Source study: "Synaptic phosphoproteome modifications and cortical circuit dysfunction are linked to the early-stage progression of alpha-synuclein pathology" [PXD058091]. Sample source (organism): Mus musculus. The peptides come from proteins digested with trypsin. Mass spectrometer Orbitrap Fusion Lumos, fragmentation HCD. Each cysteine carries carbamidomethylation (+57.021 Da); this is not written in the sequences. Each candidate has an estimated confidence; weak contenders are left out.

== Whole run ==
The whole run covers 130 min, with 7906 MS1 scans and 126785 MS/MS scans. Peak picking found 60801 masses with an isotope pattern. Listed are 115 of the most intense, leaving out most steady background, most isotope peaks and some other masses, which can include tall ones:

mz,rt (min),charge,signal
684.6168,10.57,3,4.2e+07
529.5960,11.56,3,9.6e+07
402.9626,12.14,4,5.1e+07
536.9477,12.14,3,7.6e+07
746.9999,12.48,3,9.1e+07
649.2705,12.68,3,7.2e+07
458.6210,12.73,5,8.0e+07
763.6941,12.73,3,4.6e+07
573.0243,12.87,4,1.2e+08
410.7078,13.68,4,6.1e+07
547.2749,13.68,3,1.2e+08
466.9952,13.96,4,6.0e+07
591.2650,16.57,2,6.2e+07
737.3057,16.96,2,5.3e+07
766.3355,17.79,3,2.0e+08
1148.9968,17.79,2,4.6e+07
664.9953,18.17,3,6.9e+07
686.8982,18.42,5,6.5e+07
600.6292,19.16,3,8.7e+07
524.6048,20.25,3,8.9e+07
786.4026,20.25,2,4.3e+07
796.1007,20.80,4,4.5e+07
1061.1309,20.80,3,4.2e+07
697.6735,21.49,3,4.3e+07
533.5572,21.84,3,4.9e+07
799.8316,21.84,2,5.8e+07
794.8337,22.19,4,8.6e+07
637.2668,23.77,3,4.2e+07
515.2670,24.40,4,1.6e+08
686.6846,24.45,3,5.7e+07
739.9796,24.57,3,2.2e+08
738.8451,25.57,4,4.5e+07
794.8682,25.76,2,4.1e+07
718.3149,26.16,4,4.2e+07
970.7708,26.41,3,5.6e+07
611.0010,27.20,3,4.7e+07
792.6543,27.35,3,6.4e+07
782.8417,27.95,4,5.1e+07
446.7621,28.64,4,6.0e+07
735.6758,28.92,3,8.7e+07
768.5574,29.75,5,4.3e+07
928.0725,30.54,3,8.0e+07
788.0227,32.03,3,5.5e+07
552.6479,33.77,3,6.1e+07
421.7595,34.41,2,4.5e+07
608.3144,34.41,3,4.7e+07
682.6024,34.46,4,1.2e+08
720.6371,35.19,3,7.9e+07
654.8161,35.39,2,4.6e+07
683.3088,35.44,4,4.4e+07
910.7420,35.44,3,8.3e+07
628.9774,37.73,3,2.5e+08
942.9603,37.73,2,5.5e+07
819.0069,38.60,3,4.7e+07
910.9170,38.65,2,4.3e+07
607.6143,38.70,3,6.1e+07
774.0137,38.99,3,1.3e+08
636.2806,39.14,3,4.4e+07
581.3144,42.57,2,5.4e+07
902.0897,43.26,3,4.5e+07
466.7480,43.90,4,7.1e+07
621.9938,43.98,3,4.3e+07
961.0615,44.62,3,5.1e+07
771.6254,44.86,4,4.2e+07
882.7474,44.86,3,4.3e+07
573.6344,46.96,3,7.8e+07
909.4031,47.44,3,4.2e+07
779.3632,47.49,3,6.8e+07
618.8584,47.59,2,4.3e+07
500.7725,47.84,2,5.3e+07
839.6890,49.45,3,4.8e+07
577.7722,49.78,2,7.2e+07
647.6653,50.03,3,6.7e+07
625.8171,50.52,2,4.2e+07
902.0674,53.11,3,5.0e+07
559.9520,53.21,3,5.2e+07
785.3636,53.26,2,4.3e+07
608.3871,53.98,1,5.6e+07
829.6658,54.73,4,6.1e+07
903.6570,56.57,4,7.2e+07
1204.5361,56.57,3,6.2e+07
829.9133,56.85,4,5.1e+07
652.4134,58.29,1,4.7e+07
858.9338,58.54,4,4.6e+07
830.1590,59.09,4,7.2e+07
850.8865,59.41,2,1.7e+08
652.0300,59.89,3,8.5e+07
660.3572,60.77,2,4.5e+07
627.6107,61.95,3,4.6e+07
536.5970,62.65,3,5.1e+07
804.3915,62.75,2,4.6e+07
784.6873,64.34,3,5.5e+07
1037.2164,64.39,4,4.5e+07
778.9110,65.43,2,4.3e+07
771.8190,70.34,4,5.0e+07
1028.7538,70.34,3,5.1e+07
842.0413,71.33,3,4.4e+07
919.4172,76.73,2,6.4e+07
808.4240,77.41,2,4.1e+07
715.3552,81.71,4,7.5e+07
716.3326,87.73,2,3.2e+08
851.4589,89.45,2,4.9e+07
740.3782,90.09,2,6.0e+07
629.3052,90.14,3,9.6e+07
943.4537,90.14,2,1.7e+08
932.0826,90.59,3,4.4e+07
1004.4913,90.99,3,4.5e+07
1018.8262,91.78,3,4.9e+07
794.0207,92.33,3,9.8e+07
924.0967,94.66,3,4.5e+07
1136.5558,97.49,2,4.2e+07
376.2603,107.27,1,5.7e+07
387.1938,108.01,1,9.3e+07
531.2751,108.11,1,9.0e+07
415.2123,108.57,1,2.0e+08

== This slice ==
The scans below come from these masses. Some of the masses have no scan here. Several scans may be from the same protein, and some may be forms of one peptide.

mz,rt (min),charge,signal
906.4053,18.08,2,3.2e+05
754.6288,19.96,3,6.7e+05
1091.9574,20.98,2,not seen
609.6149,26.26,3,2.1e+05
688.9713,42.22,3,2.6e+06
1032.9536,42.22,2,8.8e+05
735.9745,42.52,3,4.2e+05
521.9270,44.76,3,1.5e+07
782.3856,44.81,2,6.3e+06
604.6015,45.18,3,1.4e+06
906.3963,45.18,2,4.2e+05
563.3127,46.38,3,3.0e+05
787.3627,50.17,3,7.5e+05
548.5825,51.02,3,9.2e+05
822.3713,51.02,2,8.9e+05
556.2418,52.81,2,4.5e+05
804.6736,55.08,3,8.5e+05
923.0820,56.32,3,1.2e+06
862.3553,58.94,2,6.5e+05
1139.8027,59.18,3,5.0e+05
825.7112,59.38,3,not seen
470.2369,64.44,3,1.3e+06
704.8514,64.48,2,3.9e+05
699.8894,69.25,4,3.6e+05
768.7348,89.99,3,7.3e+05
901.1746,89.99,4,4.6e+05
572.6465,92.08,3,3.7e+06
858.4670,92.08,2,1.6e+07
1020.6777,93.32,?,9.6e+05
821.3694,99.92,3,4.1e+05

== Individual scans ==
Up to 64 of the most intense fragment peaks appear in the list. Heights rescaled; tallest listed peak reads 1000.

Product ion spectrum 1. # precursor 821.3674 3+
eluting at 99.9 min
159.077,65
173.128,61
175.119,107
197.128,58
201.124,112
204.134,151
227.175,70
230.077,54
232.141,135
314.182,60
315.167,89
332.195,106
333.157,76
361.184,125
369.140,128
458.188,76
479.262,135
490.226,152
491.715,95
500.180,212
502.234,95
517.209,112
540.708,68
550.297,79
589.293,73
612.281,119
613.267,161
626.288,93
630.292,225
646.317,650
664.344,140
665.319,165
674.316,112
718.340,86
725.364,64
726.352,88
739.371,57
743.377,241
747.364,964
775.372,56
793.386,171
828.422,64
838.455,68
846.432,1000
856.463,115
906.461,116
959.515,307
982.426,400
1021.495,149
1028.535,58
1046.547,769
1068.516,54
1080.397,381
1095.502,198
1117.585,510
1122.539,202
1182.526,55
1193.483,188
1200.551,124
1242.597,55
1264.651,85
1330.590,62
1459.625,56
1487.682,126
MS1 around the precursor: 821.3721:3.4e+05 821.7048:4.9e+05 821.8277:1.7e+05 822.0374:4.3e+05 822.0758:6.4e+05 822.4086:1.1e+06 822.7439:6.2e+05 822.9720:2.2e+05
Matched peaks: y2+ = 204.134, y3+ = 332.195, y4+ = 479.262, y5+ = 550.297, y6+ = 664.344, y7+ = 793.386, y8+ = 906.461, y9+ = 1021.495, y10+ = 1122.539, b2+ = 159.077, b10+ = 1080.397, b10++ = 540.708, b11+ = 1193.483, y3-H2O+ = 314.182, y3-NH3+ = 315.167, y7-H2O+ = 775.372, b10-H3PO4+ = 982.426, b10-H3PO4++ = 491.715, b11-H3PO4+ = 1095.502, NAF internal = 333.157, PRDAAD internal = 626.288
Plausible peptides:
* SAES[Phospho]PRDAADLFTDLENAFQGK - probable
From: Gamma-tubulin complex component 3 (Tubgcp3, P58854)
Apparently also in the isolation window: QAADMILLDDNFASIVTGVEEGR, charge 3, m/z 822.07; its peaks: y1+ = 175.119, y2+ = 232.141, y3+ = 361.184, y4+ = 490.226, b5+ = 517.209, y5+ = 589.293, b6+ = 630.292, y6+ = 646.317, b7+ = 743.377, y7+ = 747.364, y8+ = 846.432, b8+ = 856.463, y9+ = 959.515, y10+ = 1046.547, y11+ = 1117.585, b11+ = 1200.551, y12+ = 1264.651

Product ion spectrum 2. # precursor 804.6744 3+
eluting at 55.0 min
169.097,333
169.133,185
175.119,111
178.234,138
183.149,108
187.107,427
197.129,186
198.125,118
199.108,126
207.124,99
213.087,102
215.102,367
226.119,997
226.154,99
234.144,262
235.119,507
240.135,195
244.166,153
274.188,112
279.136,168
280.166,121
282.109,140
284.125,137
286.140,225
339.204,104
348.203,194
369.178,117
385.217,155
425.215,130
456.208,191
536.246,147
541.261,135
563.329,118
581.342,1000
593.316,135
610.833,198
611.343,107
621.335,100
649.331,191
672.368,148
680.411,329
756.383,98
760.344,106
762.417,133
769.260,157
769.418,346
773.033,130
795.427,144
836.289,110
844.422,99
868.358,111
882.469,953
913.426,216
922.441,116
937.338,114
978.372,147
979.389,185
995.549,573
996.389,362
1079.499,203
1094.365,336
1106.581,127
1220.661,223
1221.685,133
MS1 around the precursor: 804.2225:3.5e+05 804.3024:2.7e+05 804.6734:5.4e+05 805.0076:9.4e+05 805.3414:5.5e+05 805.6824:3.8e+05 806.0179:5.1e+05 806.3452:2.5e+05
Matched peaks: y2+ = 234.144, y5+ = 581.342, y6+ = 680.411, y7+ = 795.427, y8+ = 882.469, y9+ = 995.549, y11+ = 1220.661, y11++ = 610.833, y5-H2O+ = 563.329, y10-NH3+ = 1106.581, b4-H3PO4+ = 425.215, b7-H3PO4+ = 836.289, b9-H3PO4+ = 1094.365, PQI internal = 339.204, PHI internal = 348.203, PQISD internal = 541.261
Plausible peptides:
* LNS[Phospho]QES[Phospho]DEEPQISDVPHISK - probable
From: Microtubule-actin cross-linking factor 1, isoforms 1/2/3/4 (Macf1, Q9QXZ0)

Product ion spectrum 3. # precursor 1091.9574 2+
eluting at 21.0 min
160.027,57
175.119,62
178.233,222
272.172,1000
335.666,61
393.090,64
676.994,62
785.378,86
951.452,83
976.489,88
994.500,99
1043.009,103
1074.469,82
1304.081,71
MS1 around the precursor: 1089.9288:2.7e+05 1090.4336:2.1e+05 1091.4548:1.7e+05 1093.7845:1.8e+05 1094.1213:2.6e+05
Matched peaks: y1+ = 175.119, y2+ = 272.172, y7+ = 785.378, y9-H3PO4+ = 951.452
Plausible peptides:
* MPTQSDEEKSPS[Phospho]PTAEDPR with an M+1 precursor - possible
* MPTQSDEEKS[Phospho]PSPTAEDPR with an M+1 precursor - unlikely
From: Metastasis-associated protein MTA3 (Mta3, Q924K8), if the peptide is right

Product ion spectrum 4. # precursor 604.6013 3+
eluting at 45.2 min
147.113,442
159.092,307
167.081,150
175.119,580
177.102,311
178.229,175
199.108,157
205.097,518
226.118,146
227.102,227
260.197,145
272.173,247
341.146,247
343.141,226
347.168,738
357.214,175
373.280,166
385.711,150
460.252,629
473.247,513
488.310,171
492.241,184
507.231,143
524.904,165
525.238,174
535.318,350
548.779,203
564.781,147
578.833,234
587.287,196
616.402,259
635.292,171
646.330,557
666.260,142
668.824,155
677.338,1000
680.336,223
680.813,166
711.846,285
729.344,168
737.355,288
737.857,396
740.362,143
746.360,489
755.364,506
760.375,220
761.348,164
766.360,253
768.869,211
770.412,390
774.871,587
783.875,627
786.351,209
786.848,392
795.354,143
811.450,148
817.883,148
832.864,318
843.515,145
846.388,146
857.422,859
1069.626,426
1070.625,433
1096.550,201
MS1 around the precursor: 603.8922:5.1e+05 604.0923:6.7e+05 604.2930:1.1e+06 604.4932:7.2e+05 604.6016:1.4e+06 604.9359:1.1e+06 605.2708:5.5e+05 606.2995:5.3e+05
Matched peaks: y1+ = 175.119, y3+ = 347.168, y4+ = 460.252, y5+ = 646.330, y6+ = 760.375, y7+ = 857.422, y9++ = 564.781, y11++ = 677.338, y14++ = 832.864, b2+ = 205.097, y11-NH3++ = 668.824, y12-H3PO4++ = 711.846, y13-H3PO4++ = 755.364, y13-H2O++ = 795.354, y14-H3PO4++ = 783.875, a2+ = 177.102, PQ internal = 226.118, imm(W) = 159.092
Plausible peptides:
* FGSS[Phospho]PQRDPNWIGDR - confident
From: Protein CASC3 (Casc3, Q8K3W3)

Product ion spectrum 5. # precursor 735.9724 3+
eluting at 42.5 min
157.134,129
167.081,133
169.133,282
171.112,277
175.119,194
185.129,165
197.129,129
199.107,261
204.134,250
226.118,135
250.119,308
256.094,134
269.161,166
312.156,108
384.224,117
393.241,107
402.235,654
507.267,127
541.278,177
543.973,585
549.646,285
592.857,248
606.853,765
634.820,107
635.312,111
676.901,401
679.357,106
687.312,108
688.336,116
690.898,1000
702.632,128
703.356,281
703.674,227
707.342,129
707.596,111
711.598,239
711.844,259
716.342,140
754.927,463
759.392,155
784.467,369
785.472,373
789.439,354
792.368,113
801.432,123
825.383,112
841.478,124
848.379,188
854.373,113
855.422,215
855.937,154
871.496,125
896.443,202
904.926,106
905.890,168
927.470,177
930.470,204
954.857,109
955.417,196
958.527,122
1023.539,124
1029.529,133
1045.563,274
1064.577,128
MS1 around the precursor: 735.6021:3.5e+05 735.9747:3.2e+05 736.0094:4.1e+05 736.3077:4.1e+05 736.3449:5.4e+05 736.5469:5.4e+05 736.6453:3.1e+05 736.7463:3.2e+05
Matched peaks: y2+ = 204.134, y4+ = 402.235, y7+ = 759.392, y8+ = 896.443, y16++ = 954.857, b2+ = 199.107, y4-H2O+ = 384.224, y15-H3PO4++ = 848.379, y16-H3PO4++ = 905.890, y17-H3PO4++ = 955.417, a2+ = 171.112
Plausible peptides:
* TPVDES[Phospho]DDEIEHDEIPTGK - probable
From: Myopalladin (Mypn, Q5DTJ9)

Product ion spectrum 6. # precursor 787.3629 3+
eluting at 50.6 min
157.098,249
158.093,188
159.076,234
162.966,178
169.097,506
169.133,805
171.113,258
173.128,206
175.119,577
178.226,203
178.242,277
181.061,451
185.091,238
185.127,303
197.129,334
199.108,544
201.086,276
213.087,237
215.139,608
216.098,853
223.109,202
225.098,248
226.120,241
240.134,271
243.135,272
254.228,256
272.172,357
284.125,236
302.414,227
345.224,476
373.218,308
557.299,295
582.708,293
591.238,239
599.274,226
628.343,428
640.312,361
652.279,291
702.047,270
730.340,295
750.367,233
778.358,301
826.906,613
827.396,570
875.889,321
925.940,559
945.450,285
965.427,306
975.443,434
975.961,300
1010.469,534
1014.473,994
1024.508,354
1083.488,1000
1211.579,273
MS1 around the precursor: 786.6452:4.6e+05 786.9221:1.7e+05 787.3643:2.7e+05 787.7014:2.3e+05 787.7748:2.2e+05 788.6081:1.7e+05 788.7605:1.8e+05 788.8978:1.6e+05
Matched peaks: y1+ = 175.119, y3+ = 345.224, y5+ = 557.299, y6+ = 628.343, y9+ = 1014.473, y10++ = 591.238, y15++ = 875.889, b2+ = 216.098, y1-NH3+ = 158.093, y10-H3PO4+ = 1083.488, y11-H3PO4+ = 1211.579, y15-H3PO4++ = 826.906, y17-H3PO4++ = 925.940, APD internal = 284.125, PTPVMN internal = 640.312
Plausible peptides:
* SQPVPTPVMNKS[Phospho]PCEAPDGLR - confident
From: Glutamate-rich protein 5 (Erich5, Q8K0S2)

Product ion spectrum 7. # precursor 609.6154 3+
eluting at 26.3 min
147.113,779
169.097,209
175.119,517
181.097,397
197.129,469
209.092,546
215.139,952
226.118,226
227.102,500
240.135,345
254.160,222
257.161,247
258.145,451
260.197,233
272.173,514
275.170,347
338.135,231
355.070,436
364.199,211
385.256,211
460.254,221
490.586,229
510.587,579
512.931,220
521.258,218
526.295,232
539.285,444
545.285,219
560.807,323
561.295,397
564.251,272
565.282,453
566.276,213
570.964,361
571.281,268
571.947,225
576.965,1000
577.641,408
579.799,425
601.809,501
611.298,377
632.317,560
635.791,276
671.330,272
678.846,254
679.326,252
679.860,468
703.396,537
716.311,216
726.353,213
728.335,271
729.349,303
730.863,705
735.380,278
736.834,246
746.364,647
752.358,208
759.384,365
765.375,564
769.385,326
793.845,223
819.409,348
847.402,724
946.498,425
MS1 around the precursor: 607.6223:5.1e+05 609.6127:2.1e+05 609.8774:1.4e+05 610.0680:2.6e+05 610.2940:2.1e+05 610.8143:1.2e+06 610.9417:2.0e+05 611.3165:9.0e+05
Matched peaks: y1+ = 175.119, y2+ = 272.173, y3+ = 385.256, y4+ = 545.285, y5+ = 632.317, y6+ = 746.364, y7+ = 847.402, y9++ = 564.251, y2-H2O+ = 254.160, p-H3PO4+++ = 576.965
Plausible peptides:
* KLM[Oxidation]HSSS[Phospho]LTNSCIPR - possible
* KLM[Oxidation]HS[Phospho]SSLTNSCIPR - unlikely
* KLM[Oxidation]HSS[Phospho]SLTNSCIPR - unlikely
From: Phosphodiesterase (Pde4d, E9PVU7)

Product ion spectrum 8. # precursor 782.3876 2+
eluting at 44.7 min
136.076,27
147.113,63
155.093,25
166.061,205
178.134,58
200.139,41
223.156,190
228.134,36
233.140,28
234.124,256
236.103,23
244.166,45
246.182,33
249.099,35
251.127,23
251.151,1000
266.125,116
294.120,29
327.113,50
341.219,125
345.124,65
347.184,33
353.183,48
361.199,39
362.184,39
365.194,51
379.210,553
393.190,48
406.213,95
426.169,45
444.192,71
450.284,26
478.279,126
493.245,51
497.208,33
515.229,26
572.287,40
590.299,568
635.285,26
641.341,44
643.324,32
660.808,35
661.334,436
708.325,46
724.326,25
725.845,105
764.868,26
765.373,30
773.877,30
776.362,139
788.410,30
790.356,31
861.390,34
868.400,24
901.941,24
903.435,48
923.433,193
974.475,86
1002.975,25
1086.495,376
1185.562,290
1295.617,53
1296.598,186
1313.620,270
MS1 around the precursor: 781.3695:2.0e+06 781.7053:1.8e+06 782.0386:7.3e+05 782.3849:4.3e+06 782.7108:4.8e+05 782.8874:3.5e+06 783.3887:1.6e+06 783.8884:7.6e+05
Matched peaks: y1+ = 147.113, y2+ = 246.182, y3+ = 406.213, y4+ = 493.245, y5+ = 590.299, y6+ = 661.334, y7+ = 776.362, y8+ = 923.433, y9+ = 1086.495, y10+ = 1185.562, y11+ = 1313.620, y12++ = 725.845, b2+ = 251.151, b3+ = 379.210, b4+ = 478.279, b5+ = 641.341, b6+ = 788.410, b7+ = 903.435, b8+ = 974.475, y5-H2O+ = 572.287, y6-H2O+ = 643.324, y11-H2O+ = 1295.617, y11-NH3+ = 1296.598, b2-H2O+ = 233.140, b3-H2O+ = 361.199, b3-NH3+ = 362.184, a2+ = 223.156, a4+ = 450.284, p-NH3++ = 773.877, QV-CO internal = 200.139, QV internal = 228.134, HQ internal = 266.125, PSC-H2O internal = 327.113, PSC internal = 345.124, HQV internal = 365.194, YFD internal = 426.169, PSCV internal = 444.192, YFDA internal = 497.208, imm(Y) = 136.076
Plausible peptides:
* LHQVYFDAPSCVK - confident
From: Synaptophysin (Syp, Q62277)

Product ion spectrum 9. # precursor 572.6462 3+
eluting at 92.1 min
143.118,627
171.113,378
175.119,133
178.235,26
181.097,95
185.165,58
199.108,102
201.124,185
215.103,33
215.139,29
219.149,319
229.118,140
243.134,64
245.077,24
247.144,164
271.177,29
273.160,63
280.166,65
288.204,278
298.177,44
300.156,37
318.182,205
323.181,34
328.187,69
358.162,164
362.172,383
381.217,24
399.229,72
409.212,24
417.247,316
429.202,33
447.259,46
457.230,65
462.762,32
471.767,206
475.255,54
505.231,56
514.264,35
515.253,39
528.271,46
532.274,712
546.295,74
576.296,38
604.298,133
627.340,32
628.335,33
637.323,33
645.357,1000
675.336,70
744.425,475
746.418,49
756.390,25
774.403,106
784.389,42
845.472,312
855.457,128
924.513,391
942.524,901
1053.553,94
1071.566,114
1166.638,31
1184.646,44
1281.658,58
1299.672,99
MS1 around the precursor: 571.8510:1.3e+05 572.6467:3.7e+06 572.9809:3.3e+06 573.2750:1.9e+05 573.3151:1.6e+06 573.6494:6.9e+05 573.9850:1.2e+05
Matched peaks: y1+ = 175.119, y2+ = 288.204, y5++ = 323.181, y6+ = 744.425, y7+ = 845.472, y8+ = 942.524, y8++ = 471.767, b2+ = 171.113, b3+ = 318.182, b4+ = 417.247, b5+ = 532.274, b6+ = 645.357, b7+ = 774.403, b10+ = 1071.566, b11+ = 1184.646, b12+ = 1299.672, y2-NH3+ = 271.177, y3-H2O+ = 399.229, y4-NH3+ = 515.253, y5-NH3+ = 628.335, y8-H2O+ = 924.513, y8-H2O++ = 462.762, b5-H2O+ = 514.264, b6-H2O+ = 627.340, b7-H2O+ = 756.390, b10-H2O+ = 1053.553, b11-H2O+ = 1166.638, b12-H2O+ = 1281.658, a2+ = 143.118, PT-H2O internal = 181.097, PT internal = 199.108, TV internal = 201.124, VD internal = 215.103, LE-CO internal = 215.139, VF-CO internal = 219.149, DL internal = 229.118, LE internal = 243.134, DE internal = 245.077, VF internal = 247.144, PTV-H2O internal = 280.166, PTV internal = 298.177, VDL internal = 328.187, DLE internal = 358.162, FVD internal = 362.172, VDLE internal = 457.230, FVDL internal = 475.255
Plausible peptides:
* AVFVDLEPTVIDEIR - confident
From: Tubulin alpha-4A chain (Tuba4a, P68368)

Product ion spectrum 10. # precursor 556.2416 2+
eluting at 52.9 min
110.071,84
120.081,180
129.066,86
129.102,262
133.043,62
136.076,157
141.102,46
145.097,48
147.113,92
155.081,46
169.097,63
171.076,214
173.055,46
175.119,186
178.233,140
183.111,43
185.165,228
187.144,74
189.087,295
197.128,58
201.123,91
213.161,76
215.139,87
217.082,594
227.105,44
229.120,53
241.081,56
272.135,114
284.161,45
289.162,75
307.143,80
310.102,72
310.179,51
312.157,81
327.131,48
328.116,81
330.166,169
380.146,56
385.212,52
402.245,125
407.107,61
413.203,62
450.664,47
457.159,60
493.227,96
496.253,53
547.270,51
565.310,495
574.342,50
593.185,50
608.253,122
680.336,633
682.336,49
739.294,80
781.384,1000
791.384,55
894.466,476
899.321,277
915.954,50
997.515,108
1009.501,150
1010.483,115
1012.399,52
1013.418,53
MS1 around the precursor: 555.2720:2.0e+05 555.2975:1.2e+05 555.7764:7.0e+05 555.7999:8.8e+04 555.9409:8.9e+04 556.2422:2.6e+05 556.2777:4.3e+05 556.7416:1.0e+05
Matched peaks: y1+ = 147.113, y2+ = 307.143, y3+ = 493.227, y4+ = 608.253, y5+ = 739.294, y6+ = 899.321, y7+ = 1012.399, b2+ = 213.161, y1-H2O+ = 129.102, a2+ = 185.165, imm(C(cam)) = 133.043
Plausible peptides:
* VLCMDWCK - probable
From: Guanine nucleotide-binding protein subunit beta-5 (Gnb5, P62881)
Apparently also in the isolation window: TDLTDYLNR, charge 2, m/z 555.78; its peaks: y1+ = 175.119, b2+ = 217.082, y2+ = 289.162, b3+ = 330.166, y3+ = 402.245, y4+ = 565.310, y5+ = 680.336, y6+ = 781.384, y7+ = 894.466, y8+ = 1009.501

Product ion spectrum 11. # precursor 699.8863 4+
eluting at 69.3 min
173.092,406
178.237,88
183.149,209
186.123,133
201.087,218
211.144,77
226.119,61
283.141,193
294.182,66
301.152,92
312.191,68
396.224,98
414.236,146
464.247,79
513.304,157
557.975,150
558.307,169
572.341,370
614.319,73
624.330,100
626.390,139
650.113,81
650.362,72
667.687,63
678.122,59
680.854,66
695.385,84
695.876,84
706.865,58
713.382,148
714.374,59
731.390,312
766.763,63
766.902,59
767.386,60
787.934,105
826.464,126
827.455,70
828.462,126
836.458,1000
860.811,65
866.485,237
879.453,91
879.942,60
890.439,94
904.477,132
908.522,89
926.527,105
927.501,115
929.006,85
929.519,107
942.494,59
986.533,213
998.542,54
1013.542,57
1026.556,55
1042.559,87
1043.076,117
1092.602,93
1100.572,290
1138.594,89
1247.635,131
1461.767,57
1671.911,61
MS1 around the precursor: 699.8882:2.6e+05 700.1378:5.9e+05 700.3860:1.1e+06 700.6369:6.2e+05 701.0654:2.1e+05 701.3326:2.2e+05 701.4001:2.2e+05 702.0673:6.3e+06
Matched peaks: y5+ = 572.341, y9+ = 1100.572, y10+ = 1247.635, y10++ = 624.330, y11++ = 680.854, y12+ = 1461.767, y12++ = 731.390, y13++ = 787.934, y14+ = 1671.911, y14++ = 836.458, y14+++ = 557.975, y16++ = 929.006, y18+++ = 695.385, b2+ = 201.087, b6+ = 614.319, b7+ = 713.382, b8+ = 826.464, y14-H2O++ = 827.455, a2+ = 173.092, PI-CO internal = 183.149, GK internal = 186.123, PI internal = 211.144, PIT-H2O internal = 294.182, N[Deamidated]GK internal = 301.152, PIT internal = 312.191, N[Deamidated]GKL internal = 414.236, y14+++ iso1 = 558.307
Plausible peptides:
* AEN[Deamidated]GKLVINGKPITIFQERDPTNIK - likely
* AENGKLVIN[Deamidated]GKPITIFQERDPTNIK - unlikely
From: Glyceraldehyde-3-phosphate dehydrogenase (Gapdh, P16858)

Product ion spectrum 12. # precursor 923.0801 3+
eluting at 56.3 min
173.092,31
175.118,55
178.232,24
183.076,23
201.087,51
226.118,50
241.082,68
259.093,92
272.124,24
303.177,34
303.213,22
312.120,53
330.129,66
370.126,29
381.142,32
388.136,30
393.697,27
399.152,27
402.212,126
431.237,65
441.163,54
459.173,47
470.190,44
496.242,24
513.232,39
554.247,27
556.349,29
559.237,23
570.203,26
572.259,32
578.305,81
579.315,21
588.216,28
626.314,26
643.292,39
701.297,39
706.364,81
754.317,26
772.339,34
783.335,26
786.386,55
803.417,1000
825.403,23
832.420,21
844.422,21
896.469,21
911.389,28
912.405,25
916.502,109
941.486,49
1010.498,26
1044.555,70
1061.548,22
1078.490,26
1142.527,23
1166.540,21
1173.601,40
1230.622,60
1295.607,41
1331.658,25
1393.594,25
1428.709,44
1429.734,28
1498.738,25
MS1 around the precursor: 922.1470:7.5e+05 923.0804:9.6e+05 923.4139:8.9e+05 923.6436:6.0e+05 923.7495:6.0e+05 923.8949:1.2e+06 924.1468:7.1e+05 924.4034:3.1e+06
Matched peaks: y1+ = 175.118, y2+ = 303.177, y3+ = 431.237, y4+ = 578.305, y5+ = 706.364, y6+ = 803.417, y6++ = 402.212, y7+ = 916.502, y8+ = 1044.555, y9+ = 1173.601, y10+ = 1230.622, y11+ = 1331.658, y12+ = 1428.709, b2+ = 201.087, b3+ = 330.129, b4+ = 459.173, b5+ = 588.216, b6+ = 701.297, b7+ = 772.339, y6-NH3+ = 786.386, y6-NH3++ = 393.697, b2-H2O+ = 183.076, b3-H2O+ = 312.120, b4-H2O+ = 441.163, b5-H2O+ = 570.203, b7-H2O+ = 754.317, b9-H2O+ = 912.405, a2+ = 173.092, PQ internal = 226.118, EE-H2O internal = 241.082, EE internal = 259.093, EEE-H2O internal = 370.126, EEE internal = 388.136, PTGEQ internal = 513.232, PTGEQI internal = 626.314
Plausible peptides:
* EAEEELAASGGQS[Phospho]PTGEQIPQFQQR - likely
* EAEEELAAS[Phospho]GGQSPTGEQIPQFQQR - unlikely
From: Microtubule-actin cross-linking factor 1, isoforms 1/2/3/4 (Macf1, Q9QXZ0)

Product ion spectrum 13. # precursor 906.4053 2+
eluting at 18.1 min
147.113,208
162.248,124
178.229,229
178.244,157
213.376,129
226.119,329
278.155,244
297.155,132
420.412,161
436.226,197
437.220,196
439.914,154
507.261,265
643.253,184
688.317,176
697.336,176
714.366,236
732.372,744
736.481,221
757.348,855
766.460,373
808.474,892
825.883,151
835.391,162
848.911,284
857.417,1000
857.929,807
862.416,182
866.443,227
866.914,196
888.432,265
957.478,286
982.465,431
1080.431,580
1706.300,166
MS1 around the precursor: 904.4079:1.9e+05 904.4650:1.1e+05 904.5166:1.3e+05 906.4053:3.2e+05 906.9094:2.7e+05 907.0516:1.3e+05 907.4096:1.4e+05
Matched peaks: y1+ = 147.113, y2+ = 278.155, y4+ = 436.226, y5+ = 507.261, y7+ = 732.372, y10+ = 957.478, b6+ = 688.317, b10+ = 1080.431, y7-H2O+ = 714.366, b7-H3PO4+ = 757.348, b10-H3PO4+ = 982.465, p-H3PO4++ = 857.417, PQ internal = 226.119, APQ internal = 297.155
Plausible peptides:
* LSSERDS[Phospho]PGAPQAGTMK - likely
From: Glutamate-rich protein 5 (Erich5, Q8K0S2), if the peptide is right

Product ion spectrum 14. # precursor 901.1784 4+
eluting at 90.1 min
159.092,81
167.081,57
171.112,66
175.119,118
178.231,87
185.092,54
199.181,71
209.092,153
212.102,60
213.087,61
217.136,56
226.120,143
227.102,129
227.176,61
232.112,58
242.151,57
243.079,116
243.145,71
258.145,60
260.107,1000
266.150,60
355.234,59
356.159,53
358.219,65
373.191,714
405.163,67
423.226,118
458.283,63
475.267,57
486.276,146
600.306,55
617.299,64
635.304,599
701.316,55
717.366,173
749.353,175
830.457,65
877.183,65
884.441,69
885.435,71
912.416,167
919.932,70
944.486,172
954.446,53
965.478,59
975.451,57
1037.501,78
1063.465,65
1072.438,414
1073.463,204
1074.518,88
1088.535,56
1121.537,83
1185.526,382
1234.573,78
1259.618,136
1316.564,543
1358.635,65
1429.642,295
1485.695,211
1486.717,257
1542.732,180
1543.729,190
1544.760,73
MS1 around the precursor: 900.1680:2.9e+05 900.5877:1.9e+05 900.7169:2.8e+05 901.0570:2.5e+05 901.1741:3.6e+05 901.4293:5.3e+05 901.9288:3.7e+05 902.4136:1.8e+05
Matched peaks: y1+ = 175.119, y4+ = 475.267, y6+ = 717.366, y7+ = 830.457, y8+ = 944.486, y10+ = 1259.618, y12+ = 1485.695, b2+ = 243.145, b10+ = 1063.465, b2-NH3+ = 226.120, b10-H3PO4+ = 965.478, imm(W) = 159.092
Plausible peptides:
* NKGPS[Phospho]PVSSEGIKDFFSMKPEWENLNQSNVR - likely
* NKGPSPVS[Phospho]SEGIKDFFSMKPEWENLNQSNVR - unlikely
* NKGPSPVSS[Phospho]EGIKDFFSMKPEWENLNQSNVR - unlikely
From: Solute carrier family 12 member 5 (Slc12a5, Q91V14)

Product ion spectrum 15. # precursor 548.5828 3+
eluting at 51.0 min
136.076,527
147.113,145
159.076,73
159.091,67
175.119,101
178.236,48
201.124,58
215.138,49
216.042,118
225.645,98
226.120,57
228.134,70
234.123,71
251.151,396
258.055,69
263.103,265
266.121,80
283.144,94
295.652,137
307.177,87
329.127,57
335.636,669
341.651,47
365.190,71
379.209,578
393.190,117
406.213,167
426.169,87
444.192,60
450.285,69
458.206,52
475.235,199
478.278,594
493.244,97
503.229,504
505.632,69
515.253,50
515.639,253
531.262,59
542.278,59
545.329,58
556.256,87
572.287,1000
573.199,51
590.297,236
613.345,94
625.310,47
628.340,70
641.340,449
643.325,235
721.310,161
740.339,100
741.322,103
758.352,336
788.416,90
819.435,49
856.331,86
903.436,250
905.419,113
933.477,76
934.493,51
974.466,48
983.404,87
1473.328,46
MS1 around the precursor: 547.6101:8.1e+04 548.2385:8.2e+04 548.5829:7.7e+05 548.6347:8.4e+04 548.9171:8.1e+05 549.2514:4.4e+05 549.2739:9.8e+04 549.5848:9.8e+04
Compared with scan 8, the neutral mass is about 79.97 Da heavier. The peaks in common include scan 8's b3+, b4+, b5+, b6+, b7+, b8+, y1+ and y3+. Moved by the same mass: that scan's y7+ to 856.331.
Matched peaks: y1+ = 147.113, y3+ = 406.213, y5++ = 335.636, y7+ = 856.331, b2+ = 251.151, b3+ = 379.209, b4+ = 478.278, b5+ = 641.340, b6+ = 788.416, b7+ = 903.436, b8+ = 974.466, y4-H3PO4+ = 475.235, y5-H3PO4+ = 572.287, y6-H3PO4+ = 643.325, y7-H3PO4+ = 758.352, y8-H3PO4+ = 905.419, a4+ = 450.285, a5+ = 613.345, QV internal = 228.134, FD internal = 263.103, YFD internal = 426.169, imm(Y) = 136.076
Plausible peptides:
* LHQVYFDAPS[Phospho]CVK - confident
From: Synaptophysin (Syp, Q62277)

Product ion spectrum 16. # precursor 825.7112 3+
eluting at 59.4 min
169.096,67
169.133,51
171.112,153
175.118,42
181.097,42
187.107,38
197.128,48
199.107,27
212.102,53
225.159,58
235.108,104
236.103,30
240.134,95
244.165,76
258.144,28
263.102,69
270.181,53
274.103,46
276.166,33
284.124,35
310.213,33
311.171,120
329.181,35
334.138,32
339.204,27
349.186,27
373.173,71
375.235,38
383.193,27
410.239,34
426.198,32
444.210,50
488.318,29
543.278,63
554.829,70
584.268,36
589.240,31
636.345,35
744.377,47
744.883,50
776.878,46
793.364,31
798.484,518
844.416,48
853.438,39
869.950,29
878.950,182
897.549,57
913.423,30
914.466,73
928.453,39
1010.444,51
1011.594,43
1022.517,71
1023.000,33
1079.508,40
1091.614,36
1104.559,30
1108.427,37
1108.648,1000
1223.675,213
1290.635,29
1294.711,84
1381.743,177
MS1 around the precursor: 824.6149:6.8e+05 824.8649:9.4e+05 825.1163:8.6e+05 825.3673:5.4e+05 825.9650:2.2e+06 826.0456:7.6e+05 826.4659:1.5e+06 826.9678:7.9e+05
Matched peaks: y1+ = 175.118, y13++ = 793.364, b2+ = 263.102, b3+ = 334.138, y13-H3PO4++ = 744.377, y16-H3PO4++ = 878.950, y17-H3PO4++ = 914.466, y19-H3PO4++ = 1022.517, a2+ = 235.108, y13-H3PO4++ iso1 = 744.883
Plausible peptides:
* DFASEAPTAPLSDACPLS[Phospho]PHRR - likely
* DFASEAPTAPLS[Phospho]DACPLSPHRR - unlikely
From: Myosin phosphatase Rho-interacting protein (Mprip, P97434)
Apparently also in the isolation window: VAVSADPNVPNVIVTR, charge 2, m/z 825.97; its peaks: b2+ = 171.112, b3+ = 270.181, y2+ = 276.166, y3+ = 375.235, y4+ = 488.318, b6+ = 543.278, y7+ = 798.484, b9+ = 853.438, y8+ = 897.549, y9+ = 1011.594, y10+ = 1108.648, y11+ = 1223.675, y12+ = 1294.711, y13+ = 1381.743

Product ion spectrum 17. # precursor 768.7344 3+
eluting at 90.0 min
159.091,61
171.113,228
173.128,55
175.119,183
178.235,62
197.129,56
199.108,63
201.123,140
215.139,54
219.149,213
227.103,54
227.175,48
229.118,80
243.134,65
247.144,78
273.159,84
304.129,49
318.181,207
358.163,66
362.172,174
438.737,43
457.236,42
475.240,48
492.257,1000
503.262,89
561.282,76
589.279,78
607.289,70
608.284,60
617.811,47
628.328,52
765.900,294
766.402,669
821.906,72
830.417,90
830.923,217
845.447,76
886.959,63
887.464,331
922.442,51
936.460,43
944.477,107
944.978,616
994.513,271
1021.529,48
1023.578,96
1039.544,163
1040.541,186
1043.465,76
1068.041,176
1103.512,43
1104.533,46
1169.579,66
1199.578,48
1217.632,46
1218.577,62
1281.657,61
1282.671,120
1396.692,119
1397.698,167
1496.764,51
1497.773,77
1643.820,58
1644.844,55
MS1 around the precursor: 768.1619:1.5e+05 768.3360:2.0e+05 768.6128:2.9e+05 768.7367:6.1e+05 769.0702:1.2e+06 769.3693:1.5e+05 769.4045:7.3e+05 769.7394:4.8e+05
Against scan 9, the neutral mass is about 588.26 Da heavier. Recurring here: scan 9's b2+, b3+ and y1+. Moved by the same mass, divided by the ion's charge: that scan's y8++ to 765.900 (y13++ here).
Matched peaks: y1+ = 175.119, y4+ = 492.257, y5+ = 607.289, y7++ = 438.737, y8++ = 503.262, y13++ = 765.900, y14++ = 830.417, y15++ = 886.959, y16++ = 944.477, b2+ = 171.113, b3+ = 318.181, y9-NH3+ = 1103.512, y14-NH3++ = 821.906, b12-H2O+ = 1281.657, DLE internal = 358.163, FVD internal = 362.172
Plausible peptides:
* AVFVDLEPTVIDEIRN[Deamidated]GPYR - confident
From: Tubulin alpha-4A chain (Tuba4a, P68368)

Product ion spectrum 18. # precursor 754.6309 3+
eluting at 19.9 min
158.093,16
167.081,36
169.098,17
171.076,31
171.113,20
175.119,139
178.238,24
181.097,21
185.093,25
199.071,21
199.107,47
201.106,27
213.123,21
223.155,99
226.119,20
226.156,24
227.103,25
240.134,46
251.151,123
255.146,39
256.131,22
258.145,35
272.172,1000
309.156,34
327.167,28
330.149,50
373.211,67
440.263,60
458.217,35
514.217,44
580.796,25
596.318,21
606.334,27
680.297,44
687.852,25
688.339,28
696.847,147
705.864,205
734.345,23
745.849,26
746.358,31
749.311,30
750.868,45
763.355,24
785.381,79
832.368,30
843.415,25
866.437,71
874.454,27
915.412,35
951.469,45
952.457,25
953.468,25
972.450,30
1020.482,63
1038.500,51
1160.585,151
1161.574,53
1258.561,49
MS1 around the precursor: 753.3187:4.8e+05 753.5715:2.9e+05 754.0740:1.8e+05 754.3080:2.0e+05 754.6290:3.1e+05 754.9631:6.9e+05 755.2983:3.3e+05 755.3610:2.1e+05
Matched peaks: y1+ = 175.119, y2+ = 272.172, y7+ = 785.381, b3+ = 330.149, y1-NH3+ = 158.093, y2-NH3+ = 255.146, a2+ = 201.106, SP-H2O internal = 167.081, PT-CO internal = 171.113, PT-H2O internal = 181.097, SP internal = 185.093, PT internal = 199.107, EK-H2O internal = 240.134, EK internal = 258.145, PTQ-H2O internal = 309.156, PTQ internal = 327.167, PTAED internal = 514.217
Plausible peptides:
* MPTQS[Phospho]DEEKSPS[Phospho]PTAEDPR - possible
* MPTQSDEEKS[Phospho]PS[Phospho]PTAEDPR - unlikely
* MPTQS[Phospho]DEEKS[Phospho]PSPTAEDPR - unlikely
From: Metastasis-associated protein MTA3 (Mta3, Q924K8)

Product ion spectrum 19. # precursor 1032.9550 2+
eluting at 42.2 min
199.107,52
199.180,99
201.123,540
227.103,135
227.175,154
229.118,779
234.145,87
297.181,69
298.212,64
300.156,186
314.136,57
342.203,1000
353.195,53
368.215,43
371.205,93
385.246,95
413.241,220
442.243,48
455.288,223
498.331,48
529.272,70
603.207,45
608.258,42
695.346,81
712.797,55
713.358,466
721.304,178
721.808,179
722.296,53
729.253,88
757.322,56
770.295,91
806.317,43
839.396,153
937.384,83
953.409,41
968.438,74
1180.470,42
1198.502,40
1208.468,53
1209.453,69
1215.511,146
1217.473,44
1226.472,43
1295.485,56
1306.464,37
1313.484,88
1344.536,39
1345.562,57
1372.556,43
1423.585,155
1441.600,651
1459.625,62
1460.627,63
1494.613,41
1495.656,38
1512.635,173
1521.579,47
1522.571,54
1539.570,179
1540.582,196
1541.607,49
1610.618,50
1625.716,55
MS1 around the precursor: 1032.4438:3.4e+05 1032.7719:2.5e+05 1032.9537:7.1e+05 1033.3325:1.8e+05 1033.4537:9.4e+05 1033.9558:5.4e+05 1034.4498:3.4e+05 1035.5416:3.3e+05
Matched peaks: y2+ = 234.145, y3+ = 371.205, y4+ = 442.243, y5+ = 529.272, y7+ = 713.358, y9+ = 937.384, y12+ = 1313.484, y14+ = 1539.570, y14++ = 770.295, y15+ = 1610.618, b2+ = 229.118, b3+ = 342.203, b4+ = 455.288, y3-H2O+ = 353.195, y7-H2O+ = 695.346, y9-H3PO4+ = 839.396, y10-H3PO4+ = 968.438, y12-H3PO4+ = 1215.511, y12-H2O+ = 1295.485, y12-H3PO4++ = 608.258, y13-H3PO4+ = 1344.536, y14-H3PO4+ = 1441.600, y14-H2O+ = 1521.579, y14-NH3+ = 1522.571, y14-H3PO4++ = 721.304, y15-H3PO4+ = 1512.635, y16-H3PO4+ = 1625.716, a2+ = 201.123, PE-CO internal = 199.107, II-CO internal = 199.180, PE internal = 227.103, II internal = 227.175, ILA internal = 298.212, PES internal = 314.136, PESCE internal = 603.207, y14-H3PO4++ iso1 = 721.808, y14+ iso1 = 1540.582
Plausible peptides:
* DIILAPESCEGS[Phospho]PSSAHSK - confident
From: Lethal(2) giant larvae protein homolog 1 (Llgl1, Q80Y17)

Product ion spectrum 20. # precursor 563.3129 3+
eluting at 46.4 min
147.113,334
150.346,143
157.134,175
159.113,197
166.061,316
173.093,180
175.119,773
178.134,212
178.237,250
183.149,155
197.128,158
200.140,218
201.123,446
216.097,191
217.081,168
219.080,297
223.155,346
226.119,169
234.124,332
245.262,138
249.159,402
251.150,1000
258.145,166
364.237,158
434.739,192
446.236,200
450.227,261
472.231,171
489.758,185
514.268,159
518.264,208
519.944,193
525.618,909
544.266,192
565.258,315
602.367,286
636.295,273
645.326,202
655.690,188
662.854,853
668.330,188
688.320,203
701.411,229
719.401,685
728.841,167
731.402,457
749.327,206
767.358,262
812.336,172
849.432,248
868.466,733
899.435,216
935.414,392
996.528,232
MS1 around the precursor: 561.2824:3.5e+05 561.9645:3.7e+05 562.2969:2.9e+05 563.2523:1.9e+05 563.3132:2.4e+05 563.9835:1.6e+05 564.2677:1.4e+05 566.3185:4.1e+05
Matched peaks: y1+ = 175.119, y5+ = 602.367, y6+ = 731.402, y7+ = 868.466, y7++ = 434.739, y8+ = 996.528, y11++ = 662.854, y12++ = 719.401, y13+++ = 525.618, b2+ = 251.150, b3+ = 364.237, y8-H2O++ = 489.758, a2+ = 223.155
Plausible peptides:
* LHISQLQHENSILR - confident
From: Dynactin subunit 1 (Dctn1, O08788)

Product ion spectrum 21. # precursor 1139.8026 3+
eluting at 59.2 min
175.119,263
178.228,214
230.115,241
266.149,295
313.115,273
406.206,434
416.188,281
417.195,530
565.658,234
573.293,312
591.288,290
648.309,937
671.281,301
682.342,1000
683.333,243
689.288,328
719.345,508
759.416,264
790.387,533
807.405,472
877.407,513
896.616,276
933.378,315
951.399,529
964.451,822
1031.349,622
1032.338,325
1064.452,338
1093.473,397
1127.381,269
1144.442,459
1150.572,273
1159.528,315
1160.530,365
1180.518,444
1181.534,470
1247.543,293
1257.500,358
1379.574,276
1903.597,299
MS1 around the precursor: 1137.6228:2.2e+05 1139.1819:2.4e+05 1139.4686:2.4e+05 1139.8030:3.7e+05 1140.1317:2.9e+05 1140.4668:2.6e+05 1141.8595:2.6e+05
Matched peaks: y1+ = 175.119, y4+ = 406.206, y6+ = 591.288, y7+ = 648.309, y8+ = 719.345, y9+ = 790.387, y10+ = 877.407, y11+ = 964.451, y12+ = 1093.473, y13+ = 1180.518, b4+ = 416.188, b9+ = 1031.349, b10+ = 1144.442, b11+ = 1257.500, y15-NH3+ = 1379.574, b7-H3PO4+ = 671.281, b9-H3PO4+ = 933.378, b11-H3PO4+ = 1159.528, TQ internal = 230.115, b11-H3PO4+ iso1 = 1160.530
Plausible peptides:
* RGSDAS[Phospho]DFDLLETQSACSDTSESSAAGGQGSSR with an M+1 precursor - likely
* RGS[Phospho]DASDFDLLETQSACSDTSESSAAGGQGSSR with an M+1 precursor - unlikely
From: Microtubule-actin cross-linking factor 1, isoforms 1/2/3/4 (Macf1, Q9QXZ0)

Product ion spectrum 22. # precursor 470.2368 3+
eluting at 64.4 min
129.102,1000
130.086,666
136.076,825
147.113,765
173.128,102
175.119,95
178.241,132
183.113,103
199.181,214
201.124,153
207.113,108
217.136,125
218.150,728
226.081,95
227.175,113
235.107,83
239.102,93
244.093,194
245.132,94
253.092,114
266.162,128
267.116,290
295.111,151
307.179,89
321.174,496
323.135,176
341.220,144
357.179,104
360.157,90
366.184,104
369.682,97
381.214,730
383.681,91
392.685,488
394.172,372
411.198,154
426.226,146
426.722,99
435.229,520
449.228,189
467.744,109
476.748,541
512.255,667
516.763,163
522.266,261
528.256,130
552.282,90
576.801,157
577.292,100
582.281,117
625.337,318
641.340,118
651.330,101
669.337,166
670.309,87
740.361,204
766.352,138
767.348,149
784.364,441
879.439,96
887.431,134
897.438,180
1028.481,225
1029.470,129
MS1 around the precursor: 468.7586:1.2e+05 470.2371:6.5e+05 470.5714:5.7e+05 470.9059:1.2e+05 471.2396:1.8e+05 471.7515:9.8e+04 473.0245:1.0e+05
Matched peaks: y1+ = 147.113, y2+ = 218.150, y3+ = 381.214, y4+ = 512.255, y5+ = 625.337, y6+ = 740.361, y7+ = 887.431, y9++ = 576.801, b3+ = 394.172, b4+ = 522.266, b5+ = 669.337, b6+ = 784.364, b6++ = 392.685, b7+ = 897.438, b7++ = 449.228, b8+ = 1028.481, y1-H2O+ = 129.102, y1-NH3+ = 130.086, y2-NH3+ = 201.124, b2-H2O+ = 239.102, b5-H2O+ = 651.330, b6-H2O+ = 766.352, b6-H2O++ = 383.681, b7-H2O+ = 879.439, a5+ = 641.340, YA-CO internal = 207.113, LM-CO internal = 217.136, YA internal = 235.107, LM internal = 245.132, DH internal = 253.092, HK internal = 266.162, MY-CO internal = 267.116, MY internal = 295.111, DLM internal = 360.157, DHKF internal = 528.256, imm(Y) = 136.076
Plausible peptides:
* [Formyl]-LDHKFDLMYAK - probable
From: Tubulin alpha-4A chain (Tuba4a, P68368) (or a close relative)

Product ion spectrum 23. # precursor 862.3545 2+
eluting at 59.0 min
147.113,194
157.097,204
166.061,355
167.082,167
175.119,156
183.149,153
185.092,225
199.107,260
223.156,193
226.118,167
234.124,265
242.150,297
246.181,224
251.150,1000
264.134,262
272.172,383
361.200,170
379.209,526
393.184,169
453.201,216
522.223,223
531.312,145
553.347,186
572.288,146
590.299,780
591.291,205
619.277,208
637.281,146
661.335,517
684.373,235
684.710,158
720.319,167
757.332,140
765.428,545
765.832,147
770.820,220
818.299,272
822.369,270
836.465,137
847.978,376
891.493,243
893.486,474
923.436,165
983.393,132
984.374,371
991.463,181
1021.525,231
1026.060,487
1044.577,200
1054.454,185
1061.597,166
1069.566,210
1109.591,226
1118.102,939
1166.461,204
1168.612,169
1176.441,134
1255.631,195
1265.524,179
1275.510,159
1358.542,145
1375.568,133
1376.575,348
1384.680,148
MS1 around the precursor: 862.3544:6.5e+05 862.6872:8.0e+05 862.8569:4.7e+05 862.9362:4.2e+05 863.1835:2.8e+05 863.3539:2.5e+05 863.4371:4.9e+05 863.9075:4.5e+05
Compared with scan 15, the neutral mass is about 79.97 Da heavier. Shared peaks include that scan's b2+, b3+ and y1+. Moved by the same mass: scan 15's b7+ to 983.393.
Matched peaks: y1+ = 147.113, y2+ = 246.181, b2+ = 251.150, b3+ = 379.209, b7+ = 983.393, y5-H3PO4+ = 572.288, y11-H3PO4+ = 1375.568, b3-H2O+ = 361.200, a2+ = 223.156
Plausible peptides:
* LHQVY[Phospho]FDAPS[Phospho]CVK - confident
From: Synaptophysin (Syp, Q62277)

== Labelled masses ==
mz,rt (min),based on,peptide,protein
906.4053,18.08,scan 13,LSSERDS[Phospho]PGAPQAGTMK (uncertain),"Erich5, if the peptide is right"
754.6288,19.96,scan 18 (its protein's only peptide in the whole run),MPTQS[Phospho]DEEKSPS[Phospho]PTAEDPR (site uncertain),Mta3 (rests on one peptide)
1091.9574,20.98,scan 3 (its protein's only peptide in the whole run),MPTQSDEEKSPS[Phospho]PTAEDPR with an M+1 precursor (only a guess),"Mta3, if the peptide is right (rests on one peptide)"
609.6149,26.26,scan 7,KLM[Oxidation]HSSS[Phospho]LTNSCIPR (site uncertain),Pde4d
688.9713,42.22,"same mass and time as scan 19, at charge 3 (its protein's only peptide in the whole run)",DIILAPESCEGS[Phospho]PSSAHSK,Llgl1 (rests on one peptide)
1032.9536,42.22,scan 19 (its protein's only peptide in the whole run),DIILAPESCEGS[Phospho]PSSAHSK,Llgl1 (rests on one peptide)
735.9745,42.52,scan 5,TPVDES[Phospho]DDEIEHDEIPTGK,Mypn
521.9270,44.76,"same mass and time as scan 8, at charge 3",LHQVYFDAPSCVK,Syp
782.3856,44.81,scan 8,LHQVYFDAPSCVK,Syp
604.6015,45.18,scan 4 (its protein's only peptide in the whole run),FGSS[Phospho]PQRDPNWIGDR,Casc3 (rests on one peptide)
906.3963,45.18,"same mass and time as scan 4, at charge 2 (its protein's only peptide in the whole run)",FGSS[Phospho]PQRDPNWIGDR,Casc3 (rests on one peptide)
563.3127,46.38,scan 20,LHISQLQHENSILR,Dctn1
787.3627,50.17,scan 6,SQPVPTPVMNKS[Phospho]PCEAPDGLR,Erich5
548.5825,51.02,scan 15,LHQVYFDAPS[Phospho]CVK,Syp
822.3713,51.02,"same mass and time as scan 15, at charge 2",LHQVYFDAPS[Phospho]CVK,Syp
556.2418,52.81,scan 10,VLCMDWCK,Gnb5
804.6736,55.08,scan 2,LNS[Phospho]QES[Phospho]DEEPQISDVPHISK,Macf1
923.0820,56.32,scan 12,EAEEELAASGGQS[Phospho]PTGEQIPQFQQR (site uncertain),Macf1
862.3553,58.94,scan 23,LHQVY[Phospho]FDAPS[Phospho]CVK,Syp
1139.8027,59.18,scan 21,RGSDAS[Phospho]DFDLLETQSACSDTSESSAAGGQGSSR with an M+1 precursor (site uncertain),Macf1
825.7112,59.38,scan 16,DFASEAPTAPLSDACPLS[Phospho]PHRR (site uncertain),Mprip
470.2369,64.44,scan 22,[Formyl]-LDHKFDLMYAK,Tuba4a (or a close relative)
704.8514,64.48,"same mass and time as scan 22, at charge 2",[Formyl]-LDHKFDLMYAK,Tuba4a (or a close relative)
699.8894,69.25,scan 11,AEN[Deamidated]GKLVINGKPITIFQERDPTNIK (site uncertain),Gapdh
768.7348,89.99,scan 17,AVFVDLEPTVIDEIRN[Deamidated]GPYR,Tuba4a
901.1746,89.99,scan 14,NKGPS[Phospho]PVSSEGIKDFFSMKPEWENLNQSNVR (site uncertain),Slc12a5
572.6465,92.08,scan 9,AVFVDLEPTVIDEIR,Tuba4a
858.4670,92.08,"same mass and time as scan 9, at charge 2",AVFVDLEPTVIDEIR,Tuba4a
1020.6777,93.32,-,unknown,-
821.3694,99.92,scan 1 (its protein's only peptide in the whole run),SAES[Phospho]PRDAADLFTDLENAFQGK,Tubgcp3 (rests on one peptide)

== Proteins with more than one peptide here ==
- Scans 2, 12 and 21: 3 peptides of Microtubule-actin cross-linking factor 1, isoforms 1/2/3/4 (Macf1, Q9QXZ0). These scans cover residues 3080-3099, 5539-5563 and 7294-7326 of its 7354 residues.
- Scans 9, 17 and 22: 3 peptides of Tubulin alpha-4A chain (Tuba4a, P68368). These scans cover residues 65-84 and 391-401 of its 448 residues. 1 of the peptides could also come from a close relative.